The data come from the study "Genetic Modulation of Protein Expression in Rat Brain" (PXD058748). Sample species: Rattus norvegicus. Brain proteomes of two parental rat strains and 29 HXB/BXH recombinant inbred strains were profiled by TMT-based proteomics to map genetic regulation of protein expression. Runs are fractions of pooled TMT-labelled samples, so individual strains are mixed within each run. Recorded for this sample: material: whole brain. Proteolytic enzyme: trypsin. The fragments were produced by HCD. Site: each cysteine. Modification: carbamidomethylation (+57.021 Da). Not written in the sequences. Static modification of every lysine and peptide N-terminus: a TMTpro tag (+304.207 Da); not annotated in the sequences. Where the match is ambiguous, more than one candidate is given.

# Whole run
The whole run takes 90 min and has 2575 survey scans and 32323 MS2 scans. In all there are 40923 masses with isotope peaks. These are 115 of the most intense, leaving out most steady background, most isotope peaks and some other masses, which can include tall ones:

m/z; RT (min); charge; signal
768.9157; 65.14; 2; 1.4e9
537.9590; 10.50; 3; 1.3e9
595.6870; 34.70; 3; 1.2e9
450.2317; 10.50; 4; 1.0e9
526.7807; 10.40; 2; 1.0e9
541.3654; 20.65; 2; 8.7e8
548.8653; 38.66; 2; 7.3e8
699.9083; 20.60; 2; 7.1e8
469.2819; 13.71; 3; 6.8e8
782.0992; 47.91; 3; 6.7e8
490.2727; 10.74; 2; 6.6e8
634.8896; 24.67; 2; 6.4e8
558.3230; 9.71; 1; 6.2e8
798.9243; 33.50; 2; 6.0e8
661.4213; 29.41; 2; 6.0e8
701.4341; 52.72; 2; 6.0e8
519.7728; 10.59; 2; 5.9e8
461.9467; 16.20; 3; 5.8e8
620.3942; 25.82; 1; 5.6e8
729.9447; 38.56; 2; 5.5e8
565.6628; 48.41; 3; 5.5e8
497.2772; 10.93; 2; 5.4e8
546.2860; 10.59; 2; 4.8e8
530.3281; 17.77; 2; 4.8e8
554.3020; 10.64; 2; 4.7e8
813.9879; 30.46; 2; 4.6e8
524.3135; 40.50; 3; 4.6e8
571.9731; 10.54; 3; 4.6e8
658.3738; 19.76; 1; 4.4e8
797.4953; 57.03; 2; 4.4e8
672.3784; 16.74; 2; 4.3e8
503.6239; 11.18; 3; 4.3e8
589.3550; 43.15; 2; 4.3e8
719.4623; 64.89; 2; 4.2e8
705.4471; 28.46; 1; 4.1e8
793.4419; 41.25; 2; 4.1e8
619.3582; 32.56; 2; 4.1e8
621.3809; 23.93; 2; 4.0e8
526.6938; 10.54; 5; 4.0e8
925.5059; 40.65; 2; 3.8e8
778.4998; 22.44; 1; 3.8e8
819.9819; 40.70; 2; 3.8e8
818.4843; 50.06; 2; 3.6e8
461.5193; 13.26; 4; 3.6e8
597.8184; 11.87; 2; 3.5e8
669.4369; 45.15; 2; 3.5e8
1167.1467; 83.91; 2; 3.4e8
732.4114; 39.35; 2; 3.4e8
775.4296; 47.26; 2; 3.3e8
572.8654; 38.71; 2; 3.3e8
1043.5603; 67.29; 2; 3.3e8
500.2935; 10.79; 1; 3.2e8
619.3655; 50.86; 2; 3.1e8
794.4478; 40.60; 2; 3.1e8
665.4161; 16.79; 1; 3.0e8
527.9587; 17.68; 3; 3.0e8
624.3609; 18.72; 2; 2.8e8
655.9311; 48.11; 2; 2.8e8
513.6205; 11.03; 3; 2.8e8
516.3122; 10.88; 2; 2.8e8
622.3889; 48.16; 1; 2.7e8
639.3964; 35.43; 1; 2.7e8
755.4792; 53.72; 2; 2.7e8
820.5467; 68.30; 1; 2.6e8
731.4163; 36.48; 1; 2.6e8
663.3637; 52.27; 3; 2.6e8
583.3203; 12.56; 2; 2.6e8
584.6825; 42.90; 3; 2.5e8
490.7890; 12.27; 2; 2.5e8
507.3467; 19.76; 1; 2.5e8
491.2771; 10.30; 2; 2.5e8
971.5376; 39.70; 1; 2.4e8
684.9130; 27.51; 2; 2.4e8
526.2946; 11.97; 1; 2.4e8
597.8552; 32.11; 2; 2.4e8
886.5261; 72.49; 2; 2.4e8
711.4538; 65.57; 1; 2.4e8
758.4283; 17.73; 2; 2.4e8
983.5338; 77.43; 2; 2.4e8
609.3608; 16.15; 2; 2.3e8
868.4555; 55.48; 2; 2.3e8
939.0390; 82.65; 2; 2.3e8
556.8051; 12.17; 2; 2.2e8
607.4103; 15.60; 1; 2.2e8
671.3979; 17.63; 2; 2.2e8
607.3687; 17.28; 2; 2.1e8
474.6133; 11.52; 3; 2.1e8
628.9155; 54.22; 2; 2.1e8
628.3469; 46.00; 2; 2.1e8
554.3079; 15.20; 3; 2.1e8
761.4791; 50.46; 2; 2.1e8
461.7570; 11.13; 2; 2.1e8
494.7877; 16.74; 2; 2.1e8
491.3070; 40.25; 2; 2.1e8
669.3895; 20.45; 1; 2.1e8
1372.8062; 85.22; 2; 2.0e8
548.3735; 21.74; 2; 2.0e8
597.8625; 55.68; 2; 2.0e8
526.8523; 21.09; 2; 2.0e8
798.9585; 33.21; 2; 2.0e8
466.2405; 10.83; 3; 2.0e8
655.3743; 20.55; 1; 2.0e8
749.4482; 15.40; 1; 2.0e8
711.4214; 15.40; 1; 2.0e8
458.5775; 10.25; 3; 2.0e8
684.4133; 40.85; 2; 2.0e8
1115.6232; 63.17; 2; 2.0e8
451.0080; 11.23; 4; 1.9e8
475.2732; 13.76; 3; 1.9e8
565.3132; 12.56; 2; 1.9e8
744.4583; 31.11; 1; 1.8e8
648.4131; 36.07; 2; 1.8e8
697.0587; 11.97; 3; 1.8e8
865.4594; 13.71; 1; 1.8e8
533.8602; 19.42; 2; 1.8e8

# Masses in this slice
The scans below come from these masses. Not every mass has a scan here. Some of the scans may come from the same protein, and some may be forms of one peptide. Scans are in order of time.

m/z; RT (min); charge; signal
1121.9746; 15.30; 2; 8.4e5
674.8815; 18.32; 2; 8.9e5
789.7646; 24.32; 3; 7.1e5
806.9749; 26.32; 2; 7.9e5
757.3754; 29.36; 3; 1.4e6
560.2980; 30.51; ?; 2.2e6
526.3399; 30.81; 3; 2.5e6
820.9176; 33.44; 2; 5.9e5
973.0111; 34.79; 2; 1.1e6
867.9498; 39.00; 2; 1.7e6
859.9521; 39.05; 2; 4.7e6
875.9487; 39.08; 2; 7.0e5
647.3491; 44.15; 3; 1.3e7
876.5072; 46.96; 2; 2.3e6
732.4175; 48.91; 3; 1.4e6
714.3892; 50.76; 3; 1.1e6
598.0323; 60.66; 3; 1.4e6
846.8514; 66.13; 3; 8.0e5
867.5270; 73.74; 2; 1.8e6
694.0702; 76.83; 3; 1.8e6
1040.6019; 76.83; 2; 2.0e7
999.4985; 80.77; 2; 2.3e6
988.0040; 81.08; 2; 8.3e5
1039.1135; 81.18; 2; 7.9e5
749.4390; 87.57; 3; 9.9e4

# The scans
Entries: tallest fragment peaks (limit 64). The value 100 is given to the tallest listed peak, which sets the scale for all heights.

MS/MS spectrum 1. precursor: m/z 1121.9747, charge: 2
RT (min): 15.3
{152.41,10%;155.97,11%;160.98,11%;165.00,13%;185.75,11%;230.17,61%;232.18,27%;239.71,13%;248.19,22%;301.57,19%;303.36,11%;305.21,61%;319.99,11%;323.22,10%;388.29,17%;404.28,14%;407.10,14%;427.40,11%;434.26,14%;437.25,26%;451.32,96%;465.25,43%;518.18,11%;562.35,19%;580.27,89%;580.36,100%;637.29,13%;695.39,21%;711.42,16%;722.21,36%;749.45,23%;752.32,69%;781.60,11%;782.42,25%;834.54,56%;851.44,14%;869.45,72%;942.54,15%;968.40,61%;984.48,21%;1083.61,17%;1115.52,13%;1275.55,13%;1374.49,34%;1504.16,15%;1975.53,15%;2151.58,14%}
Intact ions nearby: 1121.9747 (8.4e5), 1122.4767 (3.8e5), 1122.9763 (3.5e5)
Likeliest peptide: CDGDTDCMDSSDEK [almost certain]
Assignments: 451.32 is y1, 580.36 is y2, 695.39 is y3, 782.42 is y4, 869.45 is y5, 984.48 is y6, 1115.52 is y7, 1275.55 is y8, 465.25 is b1, 580.27 is b2, 637.29 is b3, 752.32 is b4, 968.40 is b6, 1374.49 is b9, 562.35 is y2-H2O, 851.44 is y5-H2O, 437.25 is a1, 407.10 is DCM internal, 305.21 is whole tag

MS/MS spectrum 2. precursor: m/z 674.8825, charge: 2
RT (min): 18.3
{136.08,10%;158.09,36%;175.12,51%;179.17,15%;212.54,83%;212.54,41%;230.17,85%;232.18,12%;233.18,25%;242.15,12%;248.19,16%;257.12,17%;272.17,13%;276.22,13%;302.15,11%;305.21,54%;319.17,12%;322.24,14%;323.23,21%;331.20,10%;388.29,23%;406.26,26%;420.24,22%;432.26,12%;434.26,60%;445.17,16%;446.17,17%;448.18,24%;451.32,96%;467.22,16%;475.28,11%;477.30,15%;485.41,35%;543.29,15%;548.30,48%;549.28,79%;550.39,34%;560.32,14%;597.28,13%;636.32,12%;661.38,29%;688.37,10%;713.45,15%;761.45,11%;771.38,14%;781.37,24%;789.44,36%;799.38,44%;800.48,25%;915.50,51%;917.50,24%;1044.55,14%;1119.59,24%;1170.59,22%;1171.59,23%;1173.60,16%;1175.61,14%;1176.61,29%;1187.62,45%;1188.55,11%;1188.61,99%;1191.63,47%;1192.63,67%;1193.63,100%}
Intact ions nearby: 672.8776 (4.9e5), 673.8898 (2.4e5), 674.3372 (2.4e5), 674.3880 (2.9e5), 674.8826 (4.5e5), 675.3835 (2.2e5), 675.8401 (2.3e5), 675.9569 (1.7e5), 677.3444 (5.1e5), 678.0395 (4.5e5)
Likeliest peptide: ENLQQISGR [almost certain]
Assignments: 175.12 is y1, 319.17 is y3, 432.26 is y4, 560.32 is y5, 688.37 is y6, 915.50 is y8, 434.26 is b1, 548.30 is b2, 661.38 is b3, 789.44 is b4, 917.50 is b5, 158.09 is y1-NH3, 302.15 is y3-NH3, 543.29 is y5-NH3, 406.26 is a1, 761.45 is a4, 305.21 is whole tag

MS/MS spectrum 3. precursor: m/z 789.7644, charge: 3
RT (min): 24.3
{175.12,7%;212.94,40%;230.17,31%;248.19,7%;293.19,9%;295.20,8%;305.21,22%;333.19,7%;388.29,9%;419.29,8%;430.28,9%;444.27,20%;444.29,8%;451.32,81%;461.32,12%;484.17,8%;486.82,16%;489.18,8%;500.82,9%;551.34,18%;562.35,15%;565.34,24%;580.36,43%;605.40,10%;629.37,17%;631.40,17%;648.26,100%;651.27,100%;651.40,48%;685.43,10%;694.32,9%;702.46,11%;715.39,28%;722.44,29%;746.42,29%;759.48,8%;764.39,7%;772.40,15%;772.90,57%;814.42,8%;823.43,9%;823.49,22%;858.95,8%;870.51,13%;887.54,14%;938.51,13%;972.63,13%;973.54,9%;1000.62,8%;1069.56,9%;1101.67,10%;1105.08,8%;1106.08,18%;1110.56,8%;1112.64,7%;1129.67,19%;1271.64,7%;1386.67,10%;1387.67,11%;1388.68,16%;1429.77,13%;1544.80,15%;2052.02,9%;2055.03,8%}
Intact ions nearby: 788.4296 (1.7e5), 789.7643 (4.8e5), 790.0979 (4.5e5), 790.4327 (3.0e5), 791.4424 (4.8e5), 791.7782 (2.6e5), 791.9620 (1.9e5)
Likeliest peptide: RLQGQLEQGDDTAAEK [almost certain]
Assignments: 451.32 is y1, 580.36 is y2, 651.40 is y3, 722.44 is y4, 823.49 is y5, 938.51 is y6, 1110.56 is y8, 461.32 is b1, 702.46 is b3, 759.48 is b4, 887.54 is b5, 444.27 is b5++, 1000.62 is b6, 500.82 is b6++, 1129.67 is b7, 565.34 is b7++, 629.37 is b8++, 1429.77 is b10, 715.39 is b10++, 1544.80 is b11, 772.90 is b11++, 823.43 is b12++, 858.95 is b13++, 562.35 is y2-H2O, 685.43 is b3-NH3, 870.51 is b5-NH3, 1112.64 is b7-NH3, 764.39 is b11-NH3++, 814.42 is b12-H2O++, 972.63 is a6, 1101.67 is a7, 305.21 is whole tag

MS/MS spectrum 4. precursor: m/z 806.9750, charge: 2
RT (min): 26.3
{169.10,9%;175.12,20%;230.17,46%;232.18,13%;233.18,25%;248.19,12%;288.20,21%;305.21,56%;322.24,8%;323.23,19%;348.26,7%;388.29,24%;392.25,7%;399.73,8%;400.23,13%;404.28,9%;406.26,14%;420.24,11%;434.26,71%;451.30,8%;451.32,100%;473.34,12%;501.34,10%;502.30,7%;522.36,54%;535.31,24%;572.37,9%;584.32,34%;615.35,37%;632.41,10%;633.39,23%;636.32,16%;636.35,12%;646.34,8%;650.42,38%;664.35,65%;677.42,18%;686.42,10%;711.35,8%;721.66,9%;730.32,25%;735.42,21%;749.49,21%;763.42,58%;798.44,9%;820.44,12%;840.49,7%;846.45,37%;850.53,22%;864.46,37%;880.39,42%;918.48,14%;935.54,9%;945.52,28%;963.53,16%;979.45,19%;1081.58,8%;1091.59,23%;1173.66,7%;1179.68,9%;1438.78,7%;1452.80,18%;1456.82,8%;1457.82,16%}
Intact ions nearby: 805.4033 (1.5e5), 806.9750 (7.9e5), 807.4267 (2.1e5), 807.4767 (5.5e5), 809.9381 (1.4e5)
Likeliest peptide: ETEVTVQAK [almost certain]
Assignments: 451.32 is y1, 522.36 is y2, 650.42 is y3, 749.49 is y4, 850.53 is y5, 1179.68 is y8, 434.26 is b1, 535.31 is b2, 664.35 is b3, 763.42 is b4, 864.46 is b5, 963.53 is b6, 1091.59 is b7, 632.41 is y3-H2O, 633.39 is y3-NH3, 646.34 is b3-H2O, 846.45 is b5-H2O, 945.52 is b6-H2O, 406.26 is a1, 636.35 is a3, 735.42 is a4, 935.54 is a6, 305.21 is whole tag

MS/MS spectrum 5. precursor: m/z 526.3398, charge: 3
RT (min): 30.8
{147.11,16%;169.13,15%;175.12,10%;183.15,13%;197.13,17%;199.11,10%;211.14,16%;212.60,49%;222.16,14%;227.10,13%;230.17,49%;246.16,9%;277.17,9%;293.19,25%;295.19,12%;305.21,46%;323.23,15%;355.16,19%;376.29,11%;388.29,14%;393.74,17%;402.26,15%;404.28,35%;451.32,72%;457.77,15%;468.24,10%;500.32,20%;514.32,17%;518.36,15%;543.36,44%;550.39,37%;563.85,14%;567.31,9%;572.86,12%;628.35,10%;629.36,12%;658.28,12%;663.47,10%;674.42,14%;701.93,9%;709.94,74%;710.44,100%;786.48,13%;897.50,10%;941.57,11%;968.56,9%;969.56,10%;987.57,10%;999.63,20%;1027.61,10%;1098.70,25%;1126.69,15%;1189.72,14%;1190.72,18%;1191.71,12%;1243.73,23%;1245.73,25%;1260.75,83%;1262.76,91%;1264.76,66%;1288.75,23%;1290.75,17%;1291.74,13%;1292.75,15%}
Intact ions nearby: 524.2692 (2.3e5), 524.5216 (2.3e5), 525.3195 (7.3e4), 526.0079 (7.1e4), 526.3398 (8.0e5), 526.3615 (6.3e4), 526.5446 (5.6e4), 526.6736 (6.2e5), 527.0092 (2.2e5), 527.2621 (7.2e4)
Likeliest peptide: VRPEQLVK [almost certain]
Assignments: 451.32 is y1, 550.39 is y2, 663.47 is y3, 404.28 is b1, 786.48 is b4, 393.74 is b4++, 457.77 is b5++, 1027.61 is b6, 514.32 is b6++, 1126.69 is b7, 563.85 is b7++, 500.32 is y6-H2O++, 543.36 is b2-NH3, 897.50 is b5-NH3, 376.29 is a1, 999.63 is a6, 1098.70 is a7, 355.16 is PEQ internal, 468.24 is PEQL internal, 567.31 is PEQLV internal, 305.21 is whole tag

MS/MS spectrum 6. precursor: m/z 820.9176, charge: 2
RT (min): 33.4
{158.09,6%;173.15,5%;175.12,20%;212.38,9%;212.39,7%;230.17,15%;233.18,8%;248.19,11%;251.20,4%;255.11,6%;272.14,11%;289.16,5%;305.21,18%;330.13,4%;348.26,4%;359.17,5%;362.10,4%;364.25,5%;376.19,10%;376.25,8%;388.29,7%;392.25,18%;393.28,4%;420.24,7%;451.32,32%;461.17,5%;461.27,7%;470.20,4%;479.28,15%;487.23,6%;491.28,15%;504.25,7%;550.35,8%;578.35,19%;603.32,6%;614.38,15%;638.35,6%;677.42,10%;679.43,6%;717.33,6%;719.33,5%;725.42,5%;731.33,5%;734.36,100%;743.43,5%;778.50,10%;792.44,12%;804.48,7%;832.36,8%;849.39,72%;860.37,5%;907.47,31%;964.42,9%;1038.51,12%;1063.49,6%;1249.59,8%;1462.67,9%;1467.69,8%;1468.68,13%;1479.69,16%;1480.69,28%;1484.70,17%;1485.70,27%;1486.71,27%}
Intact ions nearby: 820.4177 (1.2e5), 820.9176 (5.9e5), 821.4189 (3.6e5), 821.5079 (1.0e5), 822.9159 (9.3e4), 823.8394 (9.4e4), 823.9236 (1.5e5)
Likeliest peptide: SSVVDDMVQSNR [almost certain]
Assignments: 175.12 is y1, 289.16 is y2, 376.19 is y3, 504.25 is y4, 603.32 is y5, 734.36 is y6, 849.39 is y7, 964.42 is y8, 1063.49 is y9, 1249.59 is y11, 392.25 is b1, 479.28 is b2, 578.35 is b3, 677.42 is b4, 792.44 is b5, 907.47 is b6, 1038.51 is b7, 158.09 is y1-NH3, 272.14 is y2-NH3, 359.17 is y3-NH3, 487.23 is y4-NH3, 717.33 is y6-NH3, 832.36 is y7-NH3, 461.27 is b2-H2O, 364.25 is a1, 550.35 is a3, 330.13 is VDD internal, 362.10 is DDM internal, 461.17 is VDDM internal, 305.21 is whole tag

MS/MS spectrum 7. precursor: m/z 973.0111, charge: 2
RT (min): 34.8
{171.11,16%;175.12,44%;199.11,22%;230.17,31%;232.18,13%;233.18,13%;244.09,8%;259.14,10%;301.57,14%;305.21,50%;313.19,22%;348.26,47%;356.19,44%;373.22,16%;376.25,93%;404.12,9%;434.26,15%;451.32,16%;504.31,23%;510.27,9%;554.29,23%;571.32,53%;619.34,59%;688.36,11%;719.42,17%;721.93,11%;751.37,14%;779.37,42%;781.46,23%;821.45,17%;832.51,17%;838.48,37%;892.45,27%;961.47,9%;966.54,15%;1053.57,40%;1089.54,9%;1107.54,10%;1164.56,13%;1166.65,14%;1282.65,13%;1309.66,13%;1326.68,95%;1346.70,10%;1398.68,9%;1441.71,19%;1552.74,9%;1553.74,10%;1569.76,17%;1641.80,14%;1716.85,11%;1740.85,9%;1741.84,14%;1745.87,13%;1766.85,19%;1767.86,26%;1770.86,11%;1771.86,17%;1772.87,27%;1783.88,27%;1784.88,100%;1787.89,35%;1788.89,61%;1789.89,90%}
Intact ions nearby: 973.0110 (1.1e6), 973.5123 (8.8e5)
Likeliest peptide: AQDCISQGPLPTPTR [almost certain]
Assignments: 175.12 is y1, 373.22 is y3, 571.32 is y5, 781.46 is y7, 838.48 is y8, 966.54 is y9, 1053.57 is y10, 1166.65 is y11, 1326.68 is y12, 1441.71 is y13, 1569.76 is y14, 376.25 is b1, 504.31 is b2, 619.34 is b3, 779.37 is b4, 892.45 is b5, 1107.54 is b7, 1164.56 is b8, 259.14 is y2-NH3, 356.19 is y3-NH3, 554.29 is y5-NH3, 821.45 is y8-NH3, 1309.66 is y12-NH3, 1552.74 is y14-NH3, 961.47 is b6-H2O, 1089.54 is b7-H2O, 348.26 is a1, 751.37 is a4, 171.11 is PT-CO internal, 199.11 is PT internal, 244.09 is QD internal, 404.12 is QDC internal, 305.21 is whole tag, 1553.74 is y14-NH3 13C

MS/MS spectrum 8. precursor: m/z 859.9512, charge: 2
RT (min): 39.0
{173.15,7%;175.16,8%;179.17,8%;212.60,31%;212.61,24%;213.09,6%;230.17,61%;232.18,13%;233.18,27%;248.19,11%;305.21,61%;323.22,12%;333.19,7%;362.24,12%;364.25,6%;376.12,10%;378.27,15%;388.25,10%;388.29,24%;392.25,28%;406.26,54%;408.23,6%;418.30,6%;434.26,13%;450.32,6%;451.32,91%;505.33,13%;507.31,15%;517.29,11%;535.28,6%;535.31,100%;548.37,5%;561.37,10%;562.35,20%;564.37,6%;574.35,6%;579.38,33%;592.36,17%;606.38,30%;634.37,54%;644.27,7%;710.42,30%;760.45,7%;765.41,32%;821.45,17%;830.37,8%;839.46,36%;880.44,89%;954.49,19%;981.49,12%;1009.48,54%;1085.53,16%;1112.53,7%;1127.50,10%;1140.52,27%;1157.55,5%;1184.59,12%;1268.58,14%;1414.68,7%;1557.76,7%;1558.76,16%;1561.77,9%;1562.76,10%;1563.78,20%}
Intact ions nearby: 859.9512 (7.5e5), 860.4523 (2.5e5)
Likeliest peptide: TEVMDEMQK [almost certain]
Assignments: 451.32 is y1, 579.38 is y2, 710.42 is y3, 839.46 is y4, 954.49 is y5, 1085.53 is y6, 1184.59 is y7, 406.26 is b1, 535.31 is b2, 634.37 is b3, 765.41 is b4, 880.44 is b5, 1009.48 is b6, 1140.52 is b7, 1268.58 is b8, 561.37 is y2-H2O, 562.35 is y2-NH3, 821.45 is y4-H2O, 517.29 is b2-H2O, 378.27 is a1, 507.31 is a2, 606.38 is a3, 981.49 is a6, 1112.53 is a7, 376.12 is MDE internal, 305.21 is whole tag

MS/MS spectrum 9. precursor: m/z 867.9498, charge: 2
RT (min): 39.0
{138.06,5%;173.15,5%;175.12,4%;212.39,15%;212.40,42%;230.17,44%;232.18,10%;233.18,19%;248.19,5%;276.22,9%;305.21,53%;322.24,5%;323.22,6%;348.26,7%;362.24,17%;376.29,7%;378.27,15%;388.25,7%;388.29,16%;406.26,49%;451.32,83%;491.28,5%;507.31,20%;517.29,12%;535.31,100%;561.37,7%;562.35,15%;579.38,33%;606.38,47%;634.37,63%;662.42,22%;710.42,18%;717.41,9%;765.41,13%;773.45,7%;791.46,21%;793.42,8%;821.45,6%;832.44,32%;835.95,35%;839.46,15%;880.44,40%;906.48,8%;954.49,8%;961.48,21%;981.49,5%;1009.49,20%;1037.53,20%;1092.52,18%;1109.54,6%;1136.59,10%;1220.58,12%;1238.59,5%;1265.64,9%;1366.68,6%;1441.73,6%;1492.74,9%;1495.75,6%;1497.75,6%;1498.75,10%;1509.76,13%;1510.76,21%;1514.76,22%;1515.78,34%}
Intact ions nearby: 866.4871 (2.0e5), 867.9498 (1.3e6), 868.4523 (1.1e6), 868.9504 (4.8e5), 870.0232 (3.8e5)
Against scan 8, this peptide measures about 16.00 Da heavier. Shared peaks include scan 8's b1, b2, b3, y1, y2, y3, y4 and y5.
Likeliest peptide: TEVM[+15.9949]DEMQK [highly likely]; else TEVMDEM[+15.9949]QK [less likely]
Assignments, assuming the first: 451.32 is y1, 579.38 is y2, 710.42 is y3, 839.46 is y4, 954.49 is y5, 406.26 is b1, 535.31 is b2, 634.37 is b3, 561.37 is y2-H2O, 562.35 is y2-NH3, 821.45 is y4-H2O, 1037.53 is y6-CH4SO, 1136.59 is y7-CH4SO, 1265.64 is y8-CH4SO, 517.29 is b2-H2O, 717.41 is b4-CH4SO, 832.44 is b5-CH4SO, 961.48 is b6-CH4SO, 1092.52 is b7-CH4SO, 1220.58 is b8-CH4SO, 378.27 is a1, 507.31 is a2, 606.38 is a3, 835.95 is p-CH4SO++, 305.21 is whole tag

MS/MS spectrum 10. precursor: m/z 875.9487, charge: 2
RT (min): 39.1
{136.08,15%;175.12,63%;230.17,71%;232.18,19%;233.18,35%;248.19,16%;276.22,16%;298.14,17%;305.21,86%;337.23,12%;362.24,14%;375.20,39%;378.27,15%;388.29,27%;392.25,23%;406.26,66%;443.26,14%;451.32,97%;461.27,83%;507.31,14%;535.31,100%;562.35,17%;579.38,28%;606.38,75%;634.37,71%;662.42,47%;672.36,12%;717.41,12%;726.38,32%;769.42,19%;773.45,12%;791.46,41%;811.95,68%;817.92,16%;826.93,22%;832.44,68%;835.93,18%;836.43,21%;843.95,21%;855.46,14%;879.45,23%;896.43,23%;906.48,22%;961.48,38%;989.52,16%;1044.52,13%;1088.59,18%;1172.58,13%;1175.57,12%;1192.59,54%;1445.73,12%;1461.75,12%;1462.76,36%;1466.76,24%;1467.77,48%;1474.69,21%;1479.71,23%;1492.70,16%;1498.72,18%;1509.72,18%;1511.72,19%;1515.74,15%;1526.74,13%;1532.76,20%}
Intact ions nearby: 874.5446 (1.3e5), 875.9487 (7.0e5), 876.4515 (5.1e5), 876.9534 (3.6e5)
Relative to scan 9, this peptide measures about 16.00 Da heavier. The peaks in common include scan 9's b1, b2, b3, y1 and y2. Shifted by that mass: scan 9's y4 to 855.46.
Likeliest peptide: TEVM[+15.9949]DEM[+15.9949]QK [almost certain]
Assignments: 451.32 is y1, 579.38 is y2, 855.46 is y4, 406.26 is b1, 535.31 is b2, 634.37 is b3, 896.43 is b5, 562.35 is y2-NH3, 662.42 is y3-CH4SO, 791.46 is y4-CH4SO, 906.48 is y5-CH4SO, 717.41 is b4-CH4SO, 832.44 is b5-CH4SO, 961.48 is b6-CH4SO, 378.27 is a1, 507.31 is a2, 606.38 is a3, 843.95 is p-CH4SO++, 305.21 is whole tag

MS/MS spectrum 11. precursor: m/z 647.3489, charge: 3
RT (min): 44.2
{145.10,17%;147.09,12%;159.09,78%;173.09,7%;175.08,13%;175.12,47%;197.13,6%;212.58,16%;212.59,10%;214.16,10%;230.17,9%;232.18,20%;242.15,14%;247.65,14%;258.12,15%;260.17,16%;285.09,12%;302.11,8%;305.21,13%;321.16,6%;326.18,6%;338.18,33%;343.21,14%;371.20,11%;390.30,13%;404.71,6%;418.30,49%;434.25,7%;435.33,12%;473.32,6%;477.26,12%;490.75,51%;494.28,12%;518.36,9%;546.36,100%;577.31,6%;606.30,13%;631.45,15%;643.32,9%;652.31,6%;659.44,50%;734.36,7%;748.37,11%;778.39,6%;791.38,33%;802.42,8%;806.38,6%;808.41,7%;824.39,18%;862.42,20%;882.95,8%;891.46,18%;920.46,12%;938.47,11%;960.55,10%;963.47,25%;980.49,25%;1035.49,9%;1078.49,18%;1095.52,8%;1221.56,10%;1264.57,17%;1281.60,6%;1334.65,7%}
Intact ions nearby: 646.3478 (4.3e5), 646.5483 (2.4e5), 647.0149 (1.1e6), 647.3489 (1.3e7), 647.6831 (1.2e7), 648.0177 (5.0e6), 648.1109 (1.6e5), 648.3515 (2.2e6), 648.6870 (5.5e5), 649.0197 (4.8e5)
Likeliest peptide: LQIWDTAGQERYR [more likely than not]; else LQLWDTAGQERYR [less likely]
Assignments, assuming the first: 175.12 is y1, 338.18 is y2, 494.28 is y3, 247.65 is y3++, 808.41 is y6, 404.71 is y6++, 980.49 is y8, 490.75 is y8++, 1095.52 is y9, 1281.60 is y10, 418.30 is b1, 546.36 is b2, 659.44 is b3, 960.55 is b5, 321.16 is y2-NH3, 477.26 is y3-NH3, 606.30 is y4-NH3, 734.36 is y5-NH3, 791.38 is y6-NH3, 862.42 is y7-NH3, 963.47 is y8-NH3, 1078.49 is y9-NH3, 1264.57 is y10-NH3, 390.30 is a1, 518.36 is a2, 631.45 is a3, 145.10 is TA-CO internal, 173.09 is TA internal, 214.16 is QI-CO internal, 242.15 is QI internal, 302.11 is WD internal, 159.09 is Imm-W, 305.21 is whole tag

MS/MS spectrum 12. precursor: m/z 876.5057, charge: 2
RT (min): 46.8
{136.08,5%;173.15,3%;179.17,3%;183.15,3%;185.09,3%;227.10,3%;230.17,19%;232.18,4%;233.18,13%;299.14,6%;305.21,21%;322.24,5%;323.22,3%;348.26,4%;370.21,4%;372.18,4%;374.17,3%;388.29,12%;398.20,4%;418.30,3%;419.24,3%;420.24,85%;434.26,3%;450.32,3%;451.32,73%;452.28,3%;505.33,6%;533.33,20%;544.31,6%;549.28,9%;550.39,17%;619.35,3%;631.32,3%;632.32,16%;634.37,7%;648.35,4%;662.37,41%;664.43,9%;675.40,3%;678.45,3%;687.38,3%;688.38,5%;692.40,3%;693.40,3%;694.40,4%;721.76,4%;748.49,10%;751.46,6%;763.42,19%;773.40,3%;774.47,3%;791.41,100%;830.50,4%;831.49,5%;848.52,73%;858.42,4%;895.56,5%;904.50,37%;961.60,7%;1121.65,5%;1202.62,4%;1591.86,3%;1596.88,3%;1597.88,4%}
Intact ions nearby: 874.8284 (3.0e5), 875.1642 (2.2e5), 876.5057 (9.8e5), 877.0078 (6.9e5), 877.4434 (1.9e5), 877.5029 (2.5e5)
Likeliest peptide: DLEEIPSNVK [almost certain]
Assignments: 451.32 is y1, 550.39 is y2, 664.43 is y3, 751.46 is y4, 848.52 is y5, 961.60 is y6, 420.24 is b1, 533.33 is b2, 662.37 is b3, 791.41 is b4, 904.50 is b5, 1202.62 is b8, 830.50 is y5-H2O, 831.49 is y5-NH3, 773.40 is b4-H2O, 505.33 is a2, 634.37 is a3, 763.42 is a4, 185.09 is PS internal, 299.14 is PSN internal, 372.18 is LEE internal, 398.20 is PSNV internal, 305.21 is whole tag

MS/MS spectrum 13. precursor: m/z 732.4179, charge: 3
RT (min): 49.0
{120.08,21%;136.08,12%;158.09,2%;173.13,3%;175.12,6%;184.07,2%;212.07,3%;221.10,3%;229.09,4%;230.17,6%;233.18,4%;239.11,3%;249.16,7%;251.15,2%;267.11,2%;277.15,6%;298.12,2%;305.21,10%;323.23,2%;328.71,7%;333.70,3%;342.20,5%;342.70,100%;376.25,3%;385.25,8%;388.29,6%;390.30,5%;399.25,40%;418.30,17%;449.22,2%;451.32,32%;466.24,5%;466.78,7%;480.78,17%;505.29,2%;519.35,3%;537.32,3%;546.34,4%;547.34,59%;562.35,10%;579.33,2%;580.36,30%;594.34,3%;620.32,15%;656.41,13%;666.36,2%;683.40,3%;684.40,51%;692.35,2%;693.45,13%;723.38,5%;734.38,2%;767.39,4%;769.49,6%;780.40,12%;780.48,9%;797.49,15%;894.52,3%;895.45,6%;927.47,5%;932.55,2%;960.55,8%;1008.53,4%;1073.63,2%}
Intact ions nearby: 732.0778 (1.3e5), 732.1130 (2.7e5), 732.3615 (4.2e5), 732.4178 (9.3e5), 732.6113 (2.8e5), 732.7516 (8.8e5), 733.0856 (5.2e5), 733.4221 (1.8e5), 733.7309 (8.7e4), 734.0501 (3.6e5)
Likeliest peptide: LEHLYLNNNSIEK [almost certain]
Assignments: 451.32 is y1, 580.36 is y2, 693.45 is y3, 780.48 is y4, 894.52 is y5, 418.30 is b1, 547.34 is b2, 684.40 is b3, 342.70 is b3++, 797.49 is b4, 399.25 is b4++, 960.55 is b5, 480.78 is b5++, 1073.63 is b6, 537.32 is b6++, 594.34 is b7++, 562.35 is y2-H2O, 333.70 is b3-H2O++, 390.30 is a1, 519.35 is a2, 656.41 is a3, 769.49 is a4, 932.55 is a5, 229.09 is NN internal, 239.11 is EH-CO internal, 249.16 is LY-CO internal, 251.15 is HL internal, 267.11 is EH internal, 277.15 is LY internal, 136.08 is Imm-Y, 305.21 is whole tag

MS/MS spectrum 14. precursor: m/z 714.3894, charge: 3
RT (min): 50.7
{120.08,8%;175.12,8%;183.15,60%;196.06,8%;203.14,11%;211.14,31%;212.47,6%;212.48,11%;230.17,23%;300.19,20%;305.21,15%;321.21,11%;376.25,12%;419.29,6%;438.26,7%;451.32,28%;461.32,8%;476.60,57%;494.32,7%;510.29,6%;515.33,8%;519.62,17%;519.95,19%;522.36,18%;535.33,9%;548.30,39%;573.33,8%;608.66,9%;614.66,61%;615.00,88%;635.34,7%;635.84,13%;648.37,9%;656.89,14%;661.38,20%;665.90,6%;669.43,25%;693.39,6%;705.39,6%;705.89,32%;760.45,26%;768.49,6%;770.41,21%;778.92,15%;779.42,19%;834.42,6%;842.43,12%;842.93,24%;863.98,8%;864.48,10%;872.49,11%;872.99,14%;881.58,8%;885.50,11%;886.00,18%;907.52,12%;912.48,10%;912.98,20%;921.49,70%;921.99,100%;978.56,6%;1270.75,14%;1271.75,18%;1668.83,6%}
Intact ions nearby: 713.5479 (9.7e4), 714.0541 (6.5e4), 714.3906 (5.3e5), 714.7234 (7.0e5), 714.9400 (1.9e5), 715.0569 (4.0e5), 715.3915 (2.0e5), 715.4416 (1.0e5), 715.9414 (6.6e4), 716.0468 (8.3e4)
Likeliest peptide: RELLGRGPEDEIGDPLA [highly likely]
Assignments: 203.14 is y2, 300.19 is y3, 461.32 is b1, 515.33 is b6++, 656.89 is b9++, 778.92 is b11++, 863.98 is b13++, 921.49 is b14++, 573.33 is b2-NH3, 535.33 is b7-NH3++, 648.37 is b9-NH3++, 705.39 is b10-H2O++, 705.89 is b10-NH3++, 770.41 is b11-NH3++, 912.48 is b14-H2O++, 912.98 is b14-NH3++, 305.21 is whole tag, 779.42 is b11++ 13C, 864.48 is b13++ 13C, 921.99 is b14++ 13C
Likely interfering peptide: AGDLVFAK (2+, m/z 714.94): 451.32 is y1, 522.36 is y2, 548.30 is b3, 661.38 is b4, 669.43 is y3, 760.45 is b5, 768.49 is y4, 881.58 is y5, 907.52 is b6, 978.56 is b7

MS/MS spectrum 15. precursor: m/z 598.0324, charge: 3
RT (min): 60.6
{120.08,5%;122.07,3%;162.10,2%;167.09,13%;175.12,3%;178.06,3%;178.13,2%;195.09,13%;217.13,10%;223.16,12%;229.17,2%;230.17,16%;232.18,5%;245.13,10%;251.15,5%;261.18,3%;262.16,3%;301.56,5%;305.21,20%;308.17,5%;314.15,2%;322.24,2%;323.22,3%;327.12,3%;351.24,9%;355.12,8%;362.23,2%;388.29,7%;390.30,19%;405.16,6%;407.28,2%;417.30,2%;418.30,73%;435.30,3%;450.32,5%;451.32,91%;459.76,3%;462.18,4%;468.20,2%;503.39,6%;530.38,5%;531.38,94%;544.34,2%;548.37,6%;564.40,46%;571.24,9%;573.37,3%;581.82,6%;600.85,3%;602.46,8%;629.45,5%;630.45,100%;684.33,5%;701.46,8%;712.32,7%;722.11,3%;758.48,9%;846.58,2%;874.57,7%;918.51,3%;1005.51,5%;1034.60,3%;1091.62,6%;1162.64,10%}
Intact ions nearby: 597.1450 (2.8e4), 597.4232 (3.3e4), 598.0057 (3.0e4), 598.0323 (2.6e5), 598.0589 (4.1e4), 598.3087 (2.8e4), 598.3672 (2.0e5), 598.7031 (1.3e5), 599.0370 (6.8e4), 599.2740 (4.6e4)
Likeliest peptide: LIVPFCGHIK [almost certain]
Assignments: 451.32 is y1, 564.40 is y2, 701.46 is y3, 351.24 is y3++, 758.48 is y4, 918.51 is y5, 459.76 is y5++, 1162.64 is y7, 581.82 is y7++, 418.30 is b1, 531.38 is b2, 630.45 is b3, 874.57 is b5, 1034.60 is b6, 1091.62 is b7, 390.30 is a1, 503.39 is a2, 602.46 is a3, 846.58 is a5, 167.09 is GH-CO internal, 195.09 is GH internal, 217.13 is PF-CO internal, 223.16 is HI-CO internal, 245.13 is PF internal, 251.15 is HI internal, 308.17 is GHI internal, 355.12 is CGH internal, 405.16 is PFC internal, 462.18 is PFCG internal, 468.20 is CGHI internal, 712.32 is PFCGHI internal, 120.08 is Imm-F, 305.21 is whole tag

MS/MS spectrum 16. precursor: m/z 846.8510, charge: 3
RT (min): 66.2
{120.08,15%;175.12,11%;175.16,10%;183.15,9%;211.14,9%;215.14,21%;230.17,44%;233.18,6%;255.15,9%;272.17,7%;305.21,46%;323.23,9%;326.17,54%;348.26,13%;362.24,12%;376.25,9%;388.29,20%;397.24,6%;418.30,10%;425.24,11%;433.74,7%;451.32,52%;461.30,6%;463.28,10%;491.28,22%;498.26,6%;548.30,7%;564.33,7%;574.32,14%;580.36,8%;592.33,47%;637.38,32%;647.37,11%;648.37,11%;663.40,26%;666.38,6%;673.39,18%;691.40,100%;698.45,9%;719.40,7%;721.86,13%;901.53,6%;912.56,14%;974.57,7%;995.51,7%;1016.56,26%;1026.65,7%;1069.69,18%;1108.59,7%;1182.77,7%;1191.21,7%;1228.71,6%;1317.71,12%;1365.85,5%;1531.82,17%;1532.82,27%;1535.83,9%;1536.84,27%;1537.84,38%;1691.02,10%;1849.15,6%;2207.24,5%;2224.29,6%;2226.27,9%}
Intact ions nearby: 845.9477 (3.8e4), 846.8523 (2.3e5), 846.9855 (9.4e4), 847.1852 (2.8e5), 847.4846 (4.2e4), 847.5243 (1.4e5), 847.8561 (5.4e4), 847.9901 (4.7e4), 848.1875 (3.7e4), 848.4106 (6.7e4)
Likeliest peptide: GETVPLDVLQIKGEK [almost certain]
Assignments: 451.32 is y1, 580.36 is y2, 637.38 is y3, 1069.69 is y4, 1182.77 is y5, 362.24 is b1, 491.28 is b2, 592.33 is b3, 691.40 is b4, 901.53 is b6, 1016.56 is b7, 1228.71 is b9, 574.32 is b3-H2O, 673.39 is b4-H2O, 463.28 is a2, 564.33 is a3, 663.40 is a4, 326.17 is PLD internal, 425.24 is VPLD internal, 666.38 is PLDVLQ internal, 305.21 is whole tag
Likely interfering peptide: ASGQAFELILSPR (2+, m/z 846.99): 175.12 is y1, 272.17 is y2, 648.37 is b4, 698.45 is y6, 719.40 is b5, 974.57 is y8, 995.51 is b7, 1108.59 is b8, 1317.71 is y12

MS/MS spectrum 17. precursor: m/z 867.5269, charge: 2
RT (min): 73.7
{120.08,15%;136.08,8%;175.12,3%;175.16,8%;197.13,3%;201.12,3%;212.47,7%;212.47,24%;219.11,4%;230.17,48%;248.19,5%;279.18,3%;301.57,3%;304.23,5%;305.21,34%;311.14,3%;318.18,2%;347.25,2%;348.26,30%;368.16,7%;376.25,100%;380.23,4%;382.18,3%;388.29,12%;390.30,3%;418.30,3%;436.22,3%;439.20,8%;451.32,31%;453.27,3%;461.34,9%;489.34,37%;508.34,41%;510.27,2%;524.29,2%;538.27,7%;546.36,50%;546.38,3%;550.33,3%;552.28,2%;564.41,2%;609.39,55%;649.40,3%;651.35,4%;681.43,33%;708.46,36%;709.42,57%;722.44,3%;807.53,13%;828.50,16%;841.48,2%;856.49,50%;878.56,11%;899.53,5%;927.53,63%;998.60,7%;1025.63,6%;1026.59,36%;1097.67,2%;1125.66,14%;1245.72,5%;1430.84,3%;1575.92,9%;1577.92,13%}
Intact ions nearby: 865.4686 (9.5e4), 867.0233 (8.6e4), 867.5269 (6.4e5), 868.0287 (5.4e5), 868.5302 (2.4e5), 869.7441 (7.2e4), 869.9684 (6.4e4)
Likeliest peptide: ALGYFAVVTGK [almost certain]
Assignments: 451.32 is y1, 508.34 is y2, 609.39 is y3, 708.46 is y4, 807.53 is y5, 878.56 is y6, 1025.63 is y7, 1245.72 is y9, 376.25 is b1, 489.34 is b2, 546.36 is b3, 709.42 is b4, 856.49 is b5, 927.53 is b6, 1026.59 is b7, 1125.66 is b8, 348.26 is a1, 461.34 is a2, 681.43 is a4, 828.50 is a5, 899.53 is a6, 998.60 is a7, 1097.67 is a8, 201.12 is VT internal, 219.11 is FA internal, 311.14 is YF internal, 318.18 is FAV internal, 368.16 is GYF internal, 382.18 is YFA internal, 439.20 is GYFA internal, 120.08 is Imm-F, 136.08 is Imm-Y, 305.21 is whole tag

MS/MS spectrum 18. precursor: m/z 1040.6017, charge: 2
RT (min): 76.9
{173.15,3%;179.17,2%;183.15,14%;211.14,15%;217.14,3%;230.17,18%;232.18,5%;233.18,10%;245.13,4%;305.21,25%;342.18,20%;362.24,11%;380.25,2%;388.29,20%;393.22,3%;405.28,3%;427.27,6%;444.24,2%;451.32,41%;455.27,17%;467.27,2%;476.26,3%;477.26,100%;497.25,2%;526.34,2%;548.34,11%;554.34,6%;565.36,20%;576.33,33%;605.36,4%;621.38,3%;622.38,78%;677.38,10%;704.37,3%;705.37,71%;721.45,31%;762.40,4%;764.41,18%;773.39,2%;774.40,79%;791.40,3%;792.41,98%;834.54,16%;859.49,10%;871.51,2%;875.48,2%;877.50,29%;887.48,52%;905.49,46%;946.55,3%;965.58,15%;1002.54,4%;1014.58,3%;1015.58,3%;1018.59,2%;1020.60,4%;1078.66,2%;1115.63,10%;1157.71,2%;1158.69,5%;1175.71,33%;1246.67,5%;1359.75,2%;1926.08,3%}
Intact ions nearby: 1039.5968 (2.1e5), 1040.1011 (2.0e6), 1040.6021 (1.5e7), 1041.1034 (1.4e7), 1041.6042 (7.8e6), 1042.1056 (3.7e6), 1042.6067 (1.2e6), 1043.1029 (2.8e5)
Likeliest peptide: GDVESIPIMLVGNK [almost certain]
Assignments: 451.32 is y1, 565.36 is y2, 622.38 is y3, 721.45 is y4, 834.54 is y5, 965.58 is y6, 1078.66 is y7, 1175.71 is y8, 362.24 is b1, 477.26 is b2, 576.33 is b3, 705.37 is b4, 792.41 is b5, 905.49 is b6, 1002.54 is b7, 1115.63 is b8, 1246.67 is b9, 1359.75 is b10, 605.36 is y3-NH3, 1158.69 is y8-NH3, 774.40 is b5-H2O, 887.48 is b6-H2O, 548.34 is a3, 677.38 is a4, 764.41 is a5, 877.50 is a6, 183.15 is IP-CO internal, 211.14 is IP internal, 217.14 is IM-CO internal, 245.13 is IM internal, 342.18 is PIM internal, 455.27 is IPIM internal, 554.34 is PIMLV internal, 305.21 is whole tag

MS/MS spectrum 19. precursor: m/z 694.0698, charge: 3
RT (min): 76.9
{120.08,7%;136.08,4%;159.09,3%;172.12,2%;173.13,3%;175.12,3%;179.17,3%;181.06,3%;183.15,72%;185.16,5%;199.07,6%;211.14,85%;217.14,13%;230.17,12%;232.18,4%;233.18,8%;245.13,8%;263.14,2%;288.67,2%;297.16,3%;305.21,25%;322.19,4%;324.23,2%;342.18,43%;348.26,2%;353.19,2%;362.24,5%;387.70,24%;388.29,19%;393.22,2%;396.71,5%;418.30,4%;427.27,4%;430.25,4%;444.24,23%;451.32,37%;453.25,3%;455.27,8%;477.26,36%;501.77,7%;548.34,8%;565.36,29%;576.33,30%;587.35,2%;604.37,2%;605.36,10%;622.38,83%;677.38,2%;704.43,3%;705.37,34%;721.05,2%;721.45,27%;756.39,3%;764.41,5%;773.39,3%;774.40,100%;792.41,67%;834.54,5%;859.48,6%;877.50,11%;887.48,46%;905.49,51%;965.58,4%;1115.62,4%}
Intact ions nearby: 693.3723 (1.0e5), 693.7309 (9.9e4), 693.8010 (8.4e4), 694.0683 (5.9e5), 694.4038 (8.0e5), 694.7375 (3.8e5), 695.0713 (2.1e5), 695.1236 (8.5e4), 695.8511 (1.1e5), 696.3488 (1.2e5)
The same neutral mass as scan 18, in a different charge state and at about the same time. The peaks in common include scan 18's b6, b8, y1, y2, y3, y4, y5 and y6.
Likeliest peptide: GDVESIPIMLVGNK [almost certain]
Assignments: 451.32 is y1, 565.36 is y2, 622.38 is y3, 721.45 is y4, 834.54 is y5, 965.58 is y6, 362.24 is b1, 477.26 is b2, 576.33 is b3, 705.37 is b4, 792.41 is b5, 905.49 is b6, 1115.62 is b8, 604.37 is y3-H2O, 605.36 is y3-NH3, 704.43 is y4-NH3, 774.40 is b5-H2O, 887.48 is b6-H2O, 548.34 is a3, 677.38 is a4, 764.41 is a5, 877.50 is a6, 183.15 is IP-CO internal, 211.14 is IP internal, 217.14 is IM-CO internal, 245.13 is IM internal, 324.23 is IPI internal, 342.18 is PIM internal, 455.27 is IPIM internal, 305.21 is whole tag

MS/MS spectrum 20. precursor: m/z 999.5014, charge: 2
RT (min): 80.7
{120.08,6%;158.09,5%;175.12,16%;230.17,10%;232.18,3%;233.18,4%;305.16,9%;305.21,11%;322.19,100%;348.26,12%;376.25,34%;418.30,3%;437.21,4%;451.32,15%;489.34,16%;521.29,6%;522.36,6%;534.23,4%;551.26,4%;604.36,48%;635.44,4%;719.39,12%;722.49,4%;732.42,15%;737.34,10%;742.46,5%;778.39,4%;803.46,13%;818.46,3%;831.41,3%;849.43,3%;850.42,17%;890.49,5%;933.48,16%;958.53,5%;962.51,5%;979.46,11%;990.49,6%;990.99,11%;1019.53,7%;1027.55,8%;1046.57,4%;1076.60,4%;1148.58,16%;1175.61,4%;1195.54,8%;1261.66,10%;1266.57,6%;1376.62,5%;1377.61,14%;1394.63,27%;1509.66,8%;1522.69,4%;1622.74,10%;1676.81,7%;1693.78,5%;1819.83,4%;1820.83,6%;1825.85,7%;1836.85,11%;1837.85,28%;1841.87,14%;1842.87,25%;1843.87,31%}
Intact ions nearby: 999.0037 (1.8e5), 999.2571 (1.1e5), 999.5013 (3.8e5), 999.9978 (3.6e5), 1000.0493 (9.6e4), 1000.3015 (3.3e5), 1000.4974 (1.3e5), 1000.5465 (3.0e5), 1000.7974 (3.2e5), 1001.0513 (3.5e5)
Likeliest peptide: ALDQASEEIWNDFR [almost certain]
Assignments: 175.12 is y1, 322.19 is y2, 437.21 is y3, 551.26 is y4, 737.34 is y5, 850.42 is y6, 979.46 is y7, 1195.54 is y9, 1266.57 is y10, 1394.63 is y11, 1509.66 is y12, 1622.74 is y13, 376.25 is b1, 489.34 is b2, 604.36 is b3, 732.42 is b4, 803.46 is b5, 890.49 is b6, 1019.53 is b7, 1148.58 is b8, 1261.66 is b9, 1676.81 is b12, 158.09 is y1-NH3, 305.16 is y2-NH3, 534.23 is y4-NH3, 1376.62 is y11-H2O, 1377.61 is y11-NH3, 348.26 is a1, 990.49 is p-H2O++, 990.99 is p-NH3++, 120.08 is Imm-F, 305.21 is whole tag

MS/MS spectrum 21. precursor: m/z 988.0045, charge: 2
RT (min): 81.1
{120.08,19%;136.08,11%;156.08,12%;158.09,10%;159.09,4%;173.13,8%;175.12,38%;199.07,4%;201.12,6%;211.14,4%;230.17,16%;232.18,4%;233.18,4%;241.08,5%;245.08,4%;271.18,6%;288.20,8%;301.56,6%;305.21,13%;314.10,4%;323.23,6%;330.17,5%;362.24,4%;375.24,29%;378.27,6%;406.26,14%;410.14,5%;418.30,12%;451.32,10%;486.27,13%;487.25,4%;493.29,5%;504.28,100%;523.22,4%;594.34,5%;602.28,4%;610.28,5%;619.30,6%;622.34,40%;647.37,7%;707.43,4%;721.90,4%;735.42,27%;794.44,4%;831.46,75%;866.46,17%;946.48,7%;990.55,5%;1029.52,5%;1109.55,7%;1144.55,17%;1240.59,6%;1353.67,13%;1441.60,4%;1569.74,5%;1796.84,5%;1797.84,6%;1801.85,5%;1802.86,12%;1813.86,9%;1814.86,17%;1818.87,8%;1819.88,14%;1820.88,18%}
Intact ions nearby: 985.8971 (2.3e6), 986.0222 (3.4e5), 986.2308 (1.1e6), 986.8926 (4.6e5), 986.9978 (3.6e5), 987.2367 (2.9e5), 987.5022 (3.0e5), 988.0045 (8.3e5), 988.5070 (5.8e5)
Likeliest peptide: TSELMYDVLDESLR [almost certain]
Assignments: 175.12 is y1, 288.20 is y2, 375.24 is y3, 504.28 is y4, 619.30 is y5, 831.46 is y7, 946.48 is y8, 1109.55 is y9, 1240.59 is y10, 1353.67 is y11, 1569.74 is y13, 406.26 is b1, 493.29 is b2, 622.34 is b3, 735.42 is b4, 866.46 is b5, 1029.52 is b6, 1144.55 is b7, 158.09 is y1-NH3, 271.18 is y2-NH3, 486.27 is y4-H2O, 487.25 is y4-NH3, 602.28 is y5-NH3, 378.27 is a1, 594.34 is a3, 707.43 is a4, 173.13 is SL-CO internal, 201.12 is SL internal, 245.08 is DE internal, 330.17 is SEL internal, 410.14 is MYD internal, 523.22 is LMYD internal, 136.08 is Imm-Y, 305.21 is whole tag

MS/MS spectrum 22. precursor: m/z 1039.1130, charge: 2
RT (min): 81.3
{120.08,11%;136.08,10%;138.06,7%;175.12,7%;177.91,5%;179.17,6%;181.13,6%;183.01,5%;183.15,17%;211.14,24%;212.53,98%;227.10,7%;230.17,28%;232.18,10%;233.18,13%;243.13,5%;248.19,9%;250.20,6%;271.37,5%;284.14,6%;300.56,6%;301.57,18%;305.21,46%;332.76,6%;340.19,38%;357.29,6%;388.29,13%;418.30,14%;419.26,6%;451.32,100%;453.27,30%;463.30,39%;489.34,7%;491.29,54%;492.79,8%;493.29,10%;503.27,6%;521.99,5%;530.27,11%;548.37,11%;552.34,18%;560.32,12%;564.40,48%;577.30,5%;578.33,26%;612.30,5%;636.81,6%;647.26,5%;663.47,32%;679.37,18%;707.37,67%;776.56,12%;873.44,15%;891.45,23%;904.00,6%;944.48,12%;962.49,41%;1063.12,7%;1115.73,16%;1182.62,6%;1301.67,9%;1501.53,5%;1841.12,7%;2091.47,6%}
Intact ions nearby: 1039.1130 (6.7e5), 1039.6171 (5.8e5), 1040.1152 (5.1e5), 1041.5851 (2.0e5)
Likeliest peptide: WSEPSAPLELVIK [almost certain]
Assignments: 451.32 is y1, 564.40 is y2, 663.47 is y3, 776.56 is y4, 1115.73 is y7, 491.29 is b1, 578.33 is b2, 707.37 is b3, 891.45 is b5, 962.49 is b6, 1301.67 is b9, 560.32 is b2-H2O, 873.44 is b5-H2O, 944.48 is b6-H2O, 463.30 is a1, 679.37 is a3, 183.15 is PL-CO internal, 211.14 is PL internal, 227.10 is EP internal, 243.13 is LE internal, 340.19 is PLE internal, 453.27 is PLEL internal, 552.34 is PLELV internal, 305.21 is whole tag

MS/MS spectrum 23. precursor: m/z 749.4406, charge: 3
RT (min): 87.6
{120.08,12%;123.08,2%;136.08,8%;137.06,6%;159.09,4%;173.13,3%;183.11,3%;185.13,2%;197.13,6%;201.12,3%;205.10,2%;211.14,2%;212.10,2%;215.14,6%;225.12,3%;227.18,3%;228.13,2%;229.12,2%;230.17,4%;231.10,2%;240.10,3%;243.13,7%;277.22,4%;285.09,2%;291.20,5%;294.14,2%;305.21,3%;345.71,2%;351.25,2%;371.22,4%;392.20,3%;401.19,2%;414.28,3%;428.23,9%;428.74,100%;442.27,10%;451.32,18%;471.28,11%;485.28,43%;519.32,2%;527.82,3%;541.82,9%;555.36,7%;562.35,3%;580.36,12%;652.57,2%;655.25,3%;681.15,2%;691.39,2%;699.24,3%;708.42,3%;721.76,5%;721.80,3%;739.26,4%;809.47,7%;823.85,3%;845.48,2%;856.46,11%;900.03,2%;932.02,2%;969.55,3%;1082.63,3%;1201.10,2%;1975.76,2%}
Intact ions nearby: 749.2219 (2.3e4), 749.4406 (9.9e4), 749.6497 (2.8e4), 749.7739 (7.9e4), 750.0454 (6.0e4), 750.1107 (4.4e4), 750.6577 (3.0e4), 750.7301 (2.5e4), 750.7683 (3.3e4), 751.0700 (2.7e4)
Likeliest peptide: HLWDLLLELTQEK [almost certain]
Assignments: 451.32 is y1, 580.36 is y2, 708.42 is y3, 809.47 is y4, 442.27 is b1, 555.36 is b2, 371.22 is b3++, 856.46 is b4, 428.74 is b4++, 969.55 is b5, 485.28 is b5++, 1082.63 is b6, 541.82 is b6++, 562.35 is y2-H2O, 691.39 is y3-NH3, 345.71 is y3-H2O++, 414.28 is a1, 197.13 is LT-H2O internal, 201.12 is DL-CO internal, 215.14 is LT internal, 225.12 is LE-H2O internal, 227.18 is LL internal, 229.12 is DL internal, 243.13 is LE internal, 159.09 is Imm-W, 305.21 is whole tag

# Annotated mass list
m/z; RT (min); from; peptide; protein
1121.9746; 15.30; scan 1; CDGDTDCMDSSDEK; Lrp1
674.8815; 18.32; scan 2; ENLQQISGR; Dmd
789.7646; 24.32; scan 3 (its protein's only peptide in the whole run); RLQGQLEQGDDTAAEK; Abcf1 (rests on one peptide)
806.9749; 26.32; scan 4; ETEVTVQAK; Dmd
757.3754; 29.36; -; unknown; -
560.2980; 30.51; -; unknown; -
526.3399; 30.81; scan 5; VRPEQLVK; Itih4
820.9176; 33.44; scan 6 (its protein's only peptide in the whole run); SSVVDDMVQSNR; Isyna1 (rests on one peptide)
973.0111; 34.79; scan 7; AQDCISQGPLPTPTR; Sik3
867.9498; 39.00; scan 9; TEVM[+15.9949]DEMQK (site uncertain); Sik3
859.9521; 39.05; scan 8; TEVMDEMQK; Sik3
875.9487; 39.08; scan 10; TEVM[+15.9949]DEM[+15.9949]QK; Sik3
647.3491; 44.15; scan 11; LQIWDTAGQERYR (I or L uncertain); Rab3a (or a close relative)
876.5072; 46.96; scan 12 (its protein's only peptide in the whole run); DLEEIPSNVK; Lonp2 (rests on one peptide)
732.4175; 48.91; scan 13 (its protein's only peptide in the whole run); LEHLYLNNNSIEK; Prelp (rests on one peptide)
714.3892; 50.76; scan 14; RELLGRGPEDEIGDPLA; Lrp1
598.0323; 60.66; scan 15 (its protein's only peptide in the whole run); LIVPFCGHIK; Lgalsl (rests on one peptide)
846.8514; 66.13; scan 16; GETVPLDVLQIKGEK; Agk
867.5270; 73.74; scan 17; ALGYFAVVTGK; Opa1
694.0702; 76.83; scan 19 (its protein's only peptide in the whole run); GDVESIPIMLVGNK; Diras2 (rests on one peptide)
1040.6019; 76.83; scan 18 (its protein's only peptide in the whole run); GDVESIPIMLVGNK; Diras2 (rests on one peptide)
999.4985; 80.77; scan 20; ALDQASEEIWNDFR; Metap2
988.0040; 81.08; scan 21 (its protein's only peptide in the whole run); TSELMYDVLDESLR; Ap4e1 (rests on one peptide)
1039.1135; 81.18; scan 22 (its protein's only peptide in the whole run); WSEPSAPLELVIK; Igsf1 (rests on one peptide)
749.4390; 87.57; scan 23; HLWDLLLELTQEK; Spta1

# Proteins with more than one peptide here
- Scans 1 and 14: 2 peptides of Prolow-density lipoprotein receptor-related protein 1 (Lrp1, G3V928). These scans cover residues 1083-1096 and 4529-4545 of its 4545 residues.
- Scans 2 and 4: 2 peptides of Dystrophin (Dmd, P11530). These scans cover residues 2044-2052 and 2359-2367 of its 3677 residues.
- Scans 7, 8, 9 and 10: 2 peptides of Serine/threonine-protein kinase SIK3 (Sik3, M0RD40). These scans cover residues 477-485 and 1117-1131 of its 1369 residues.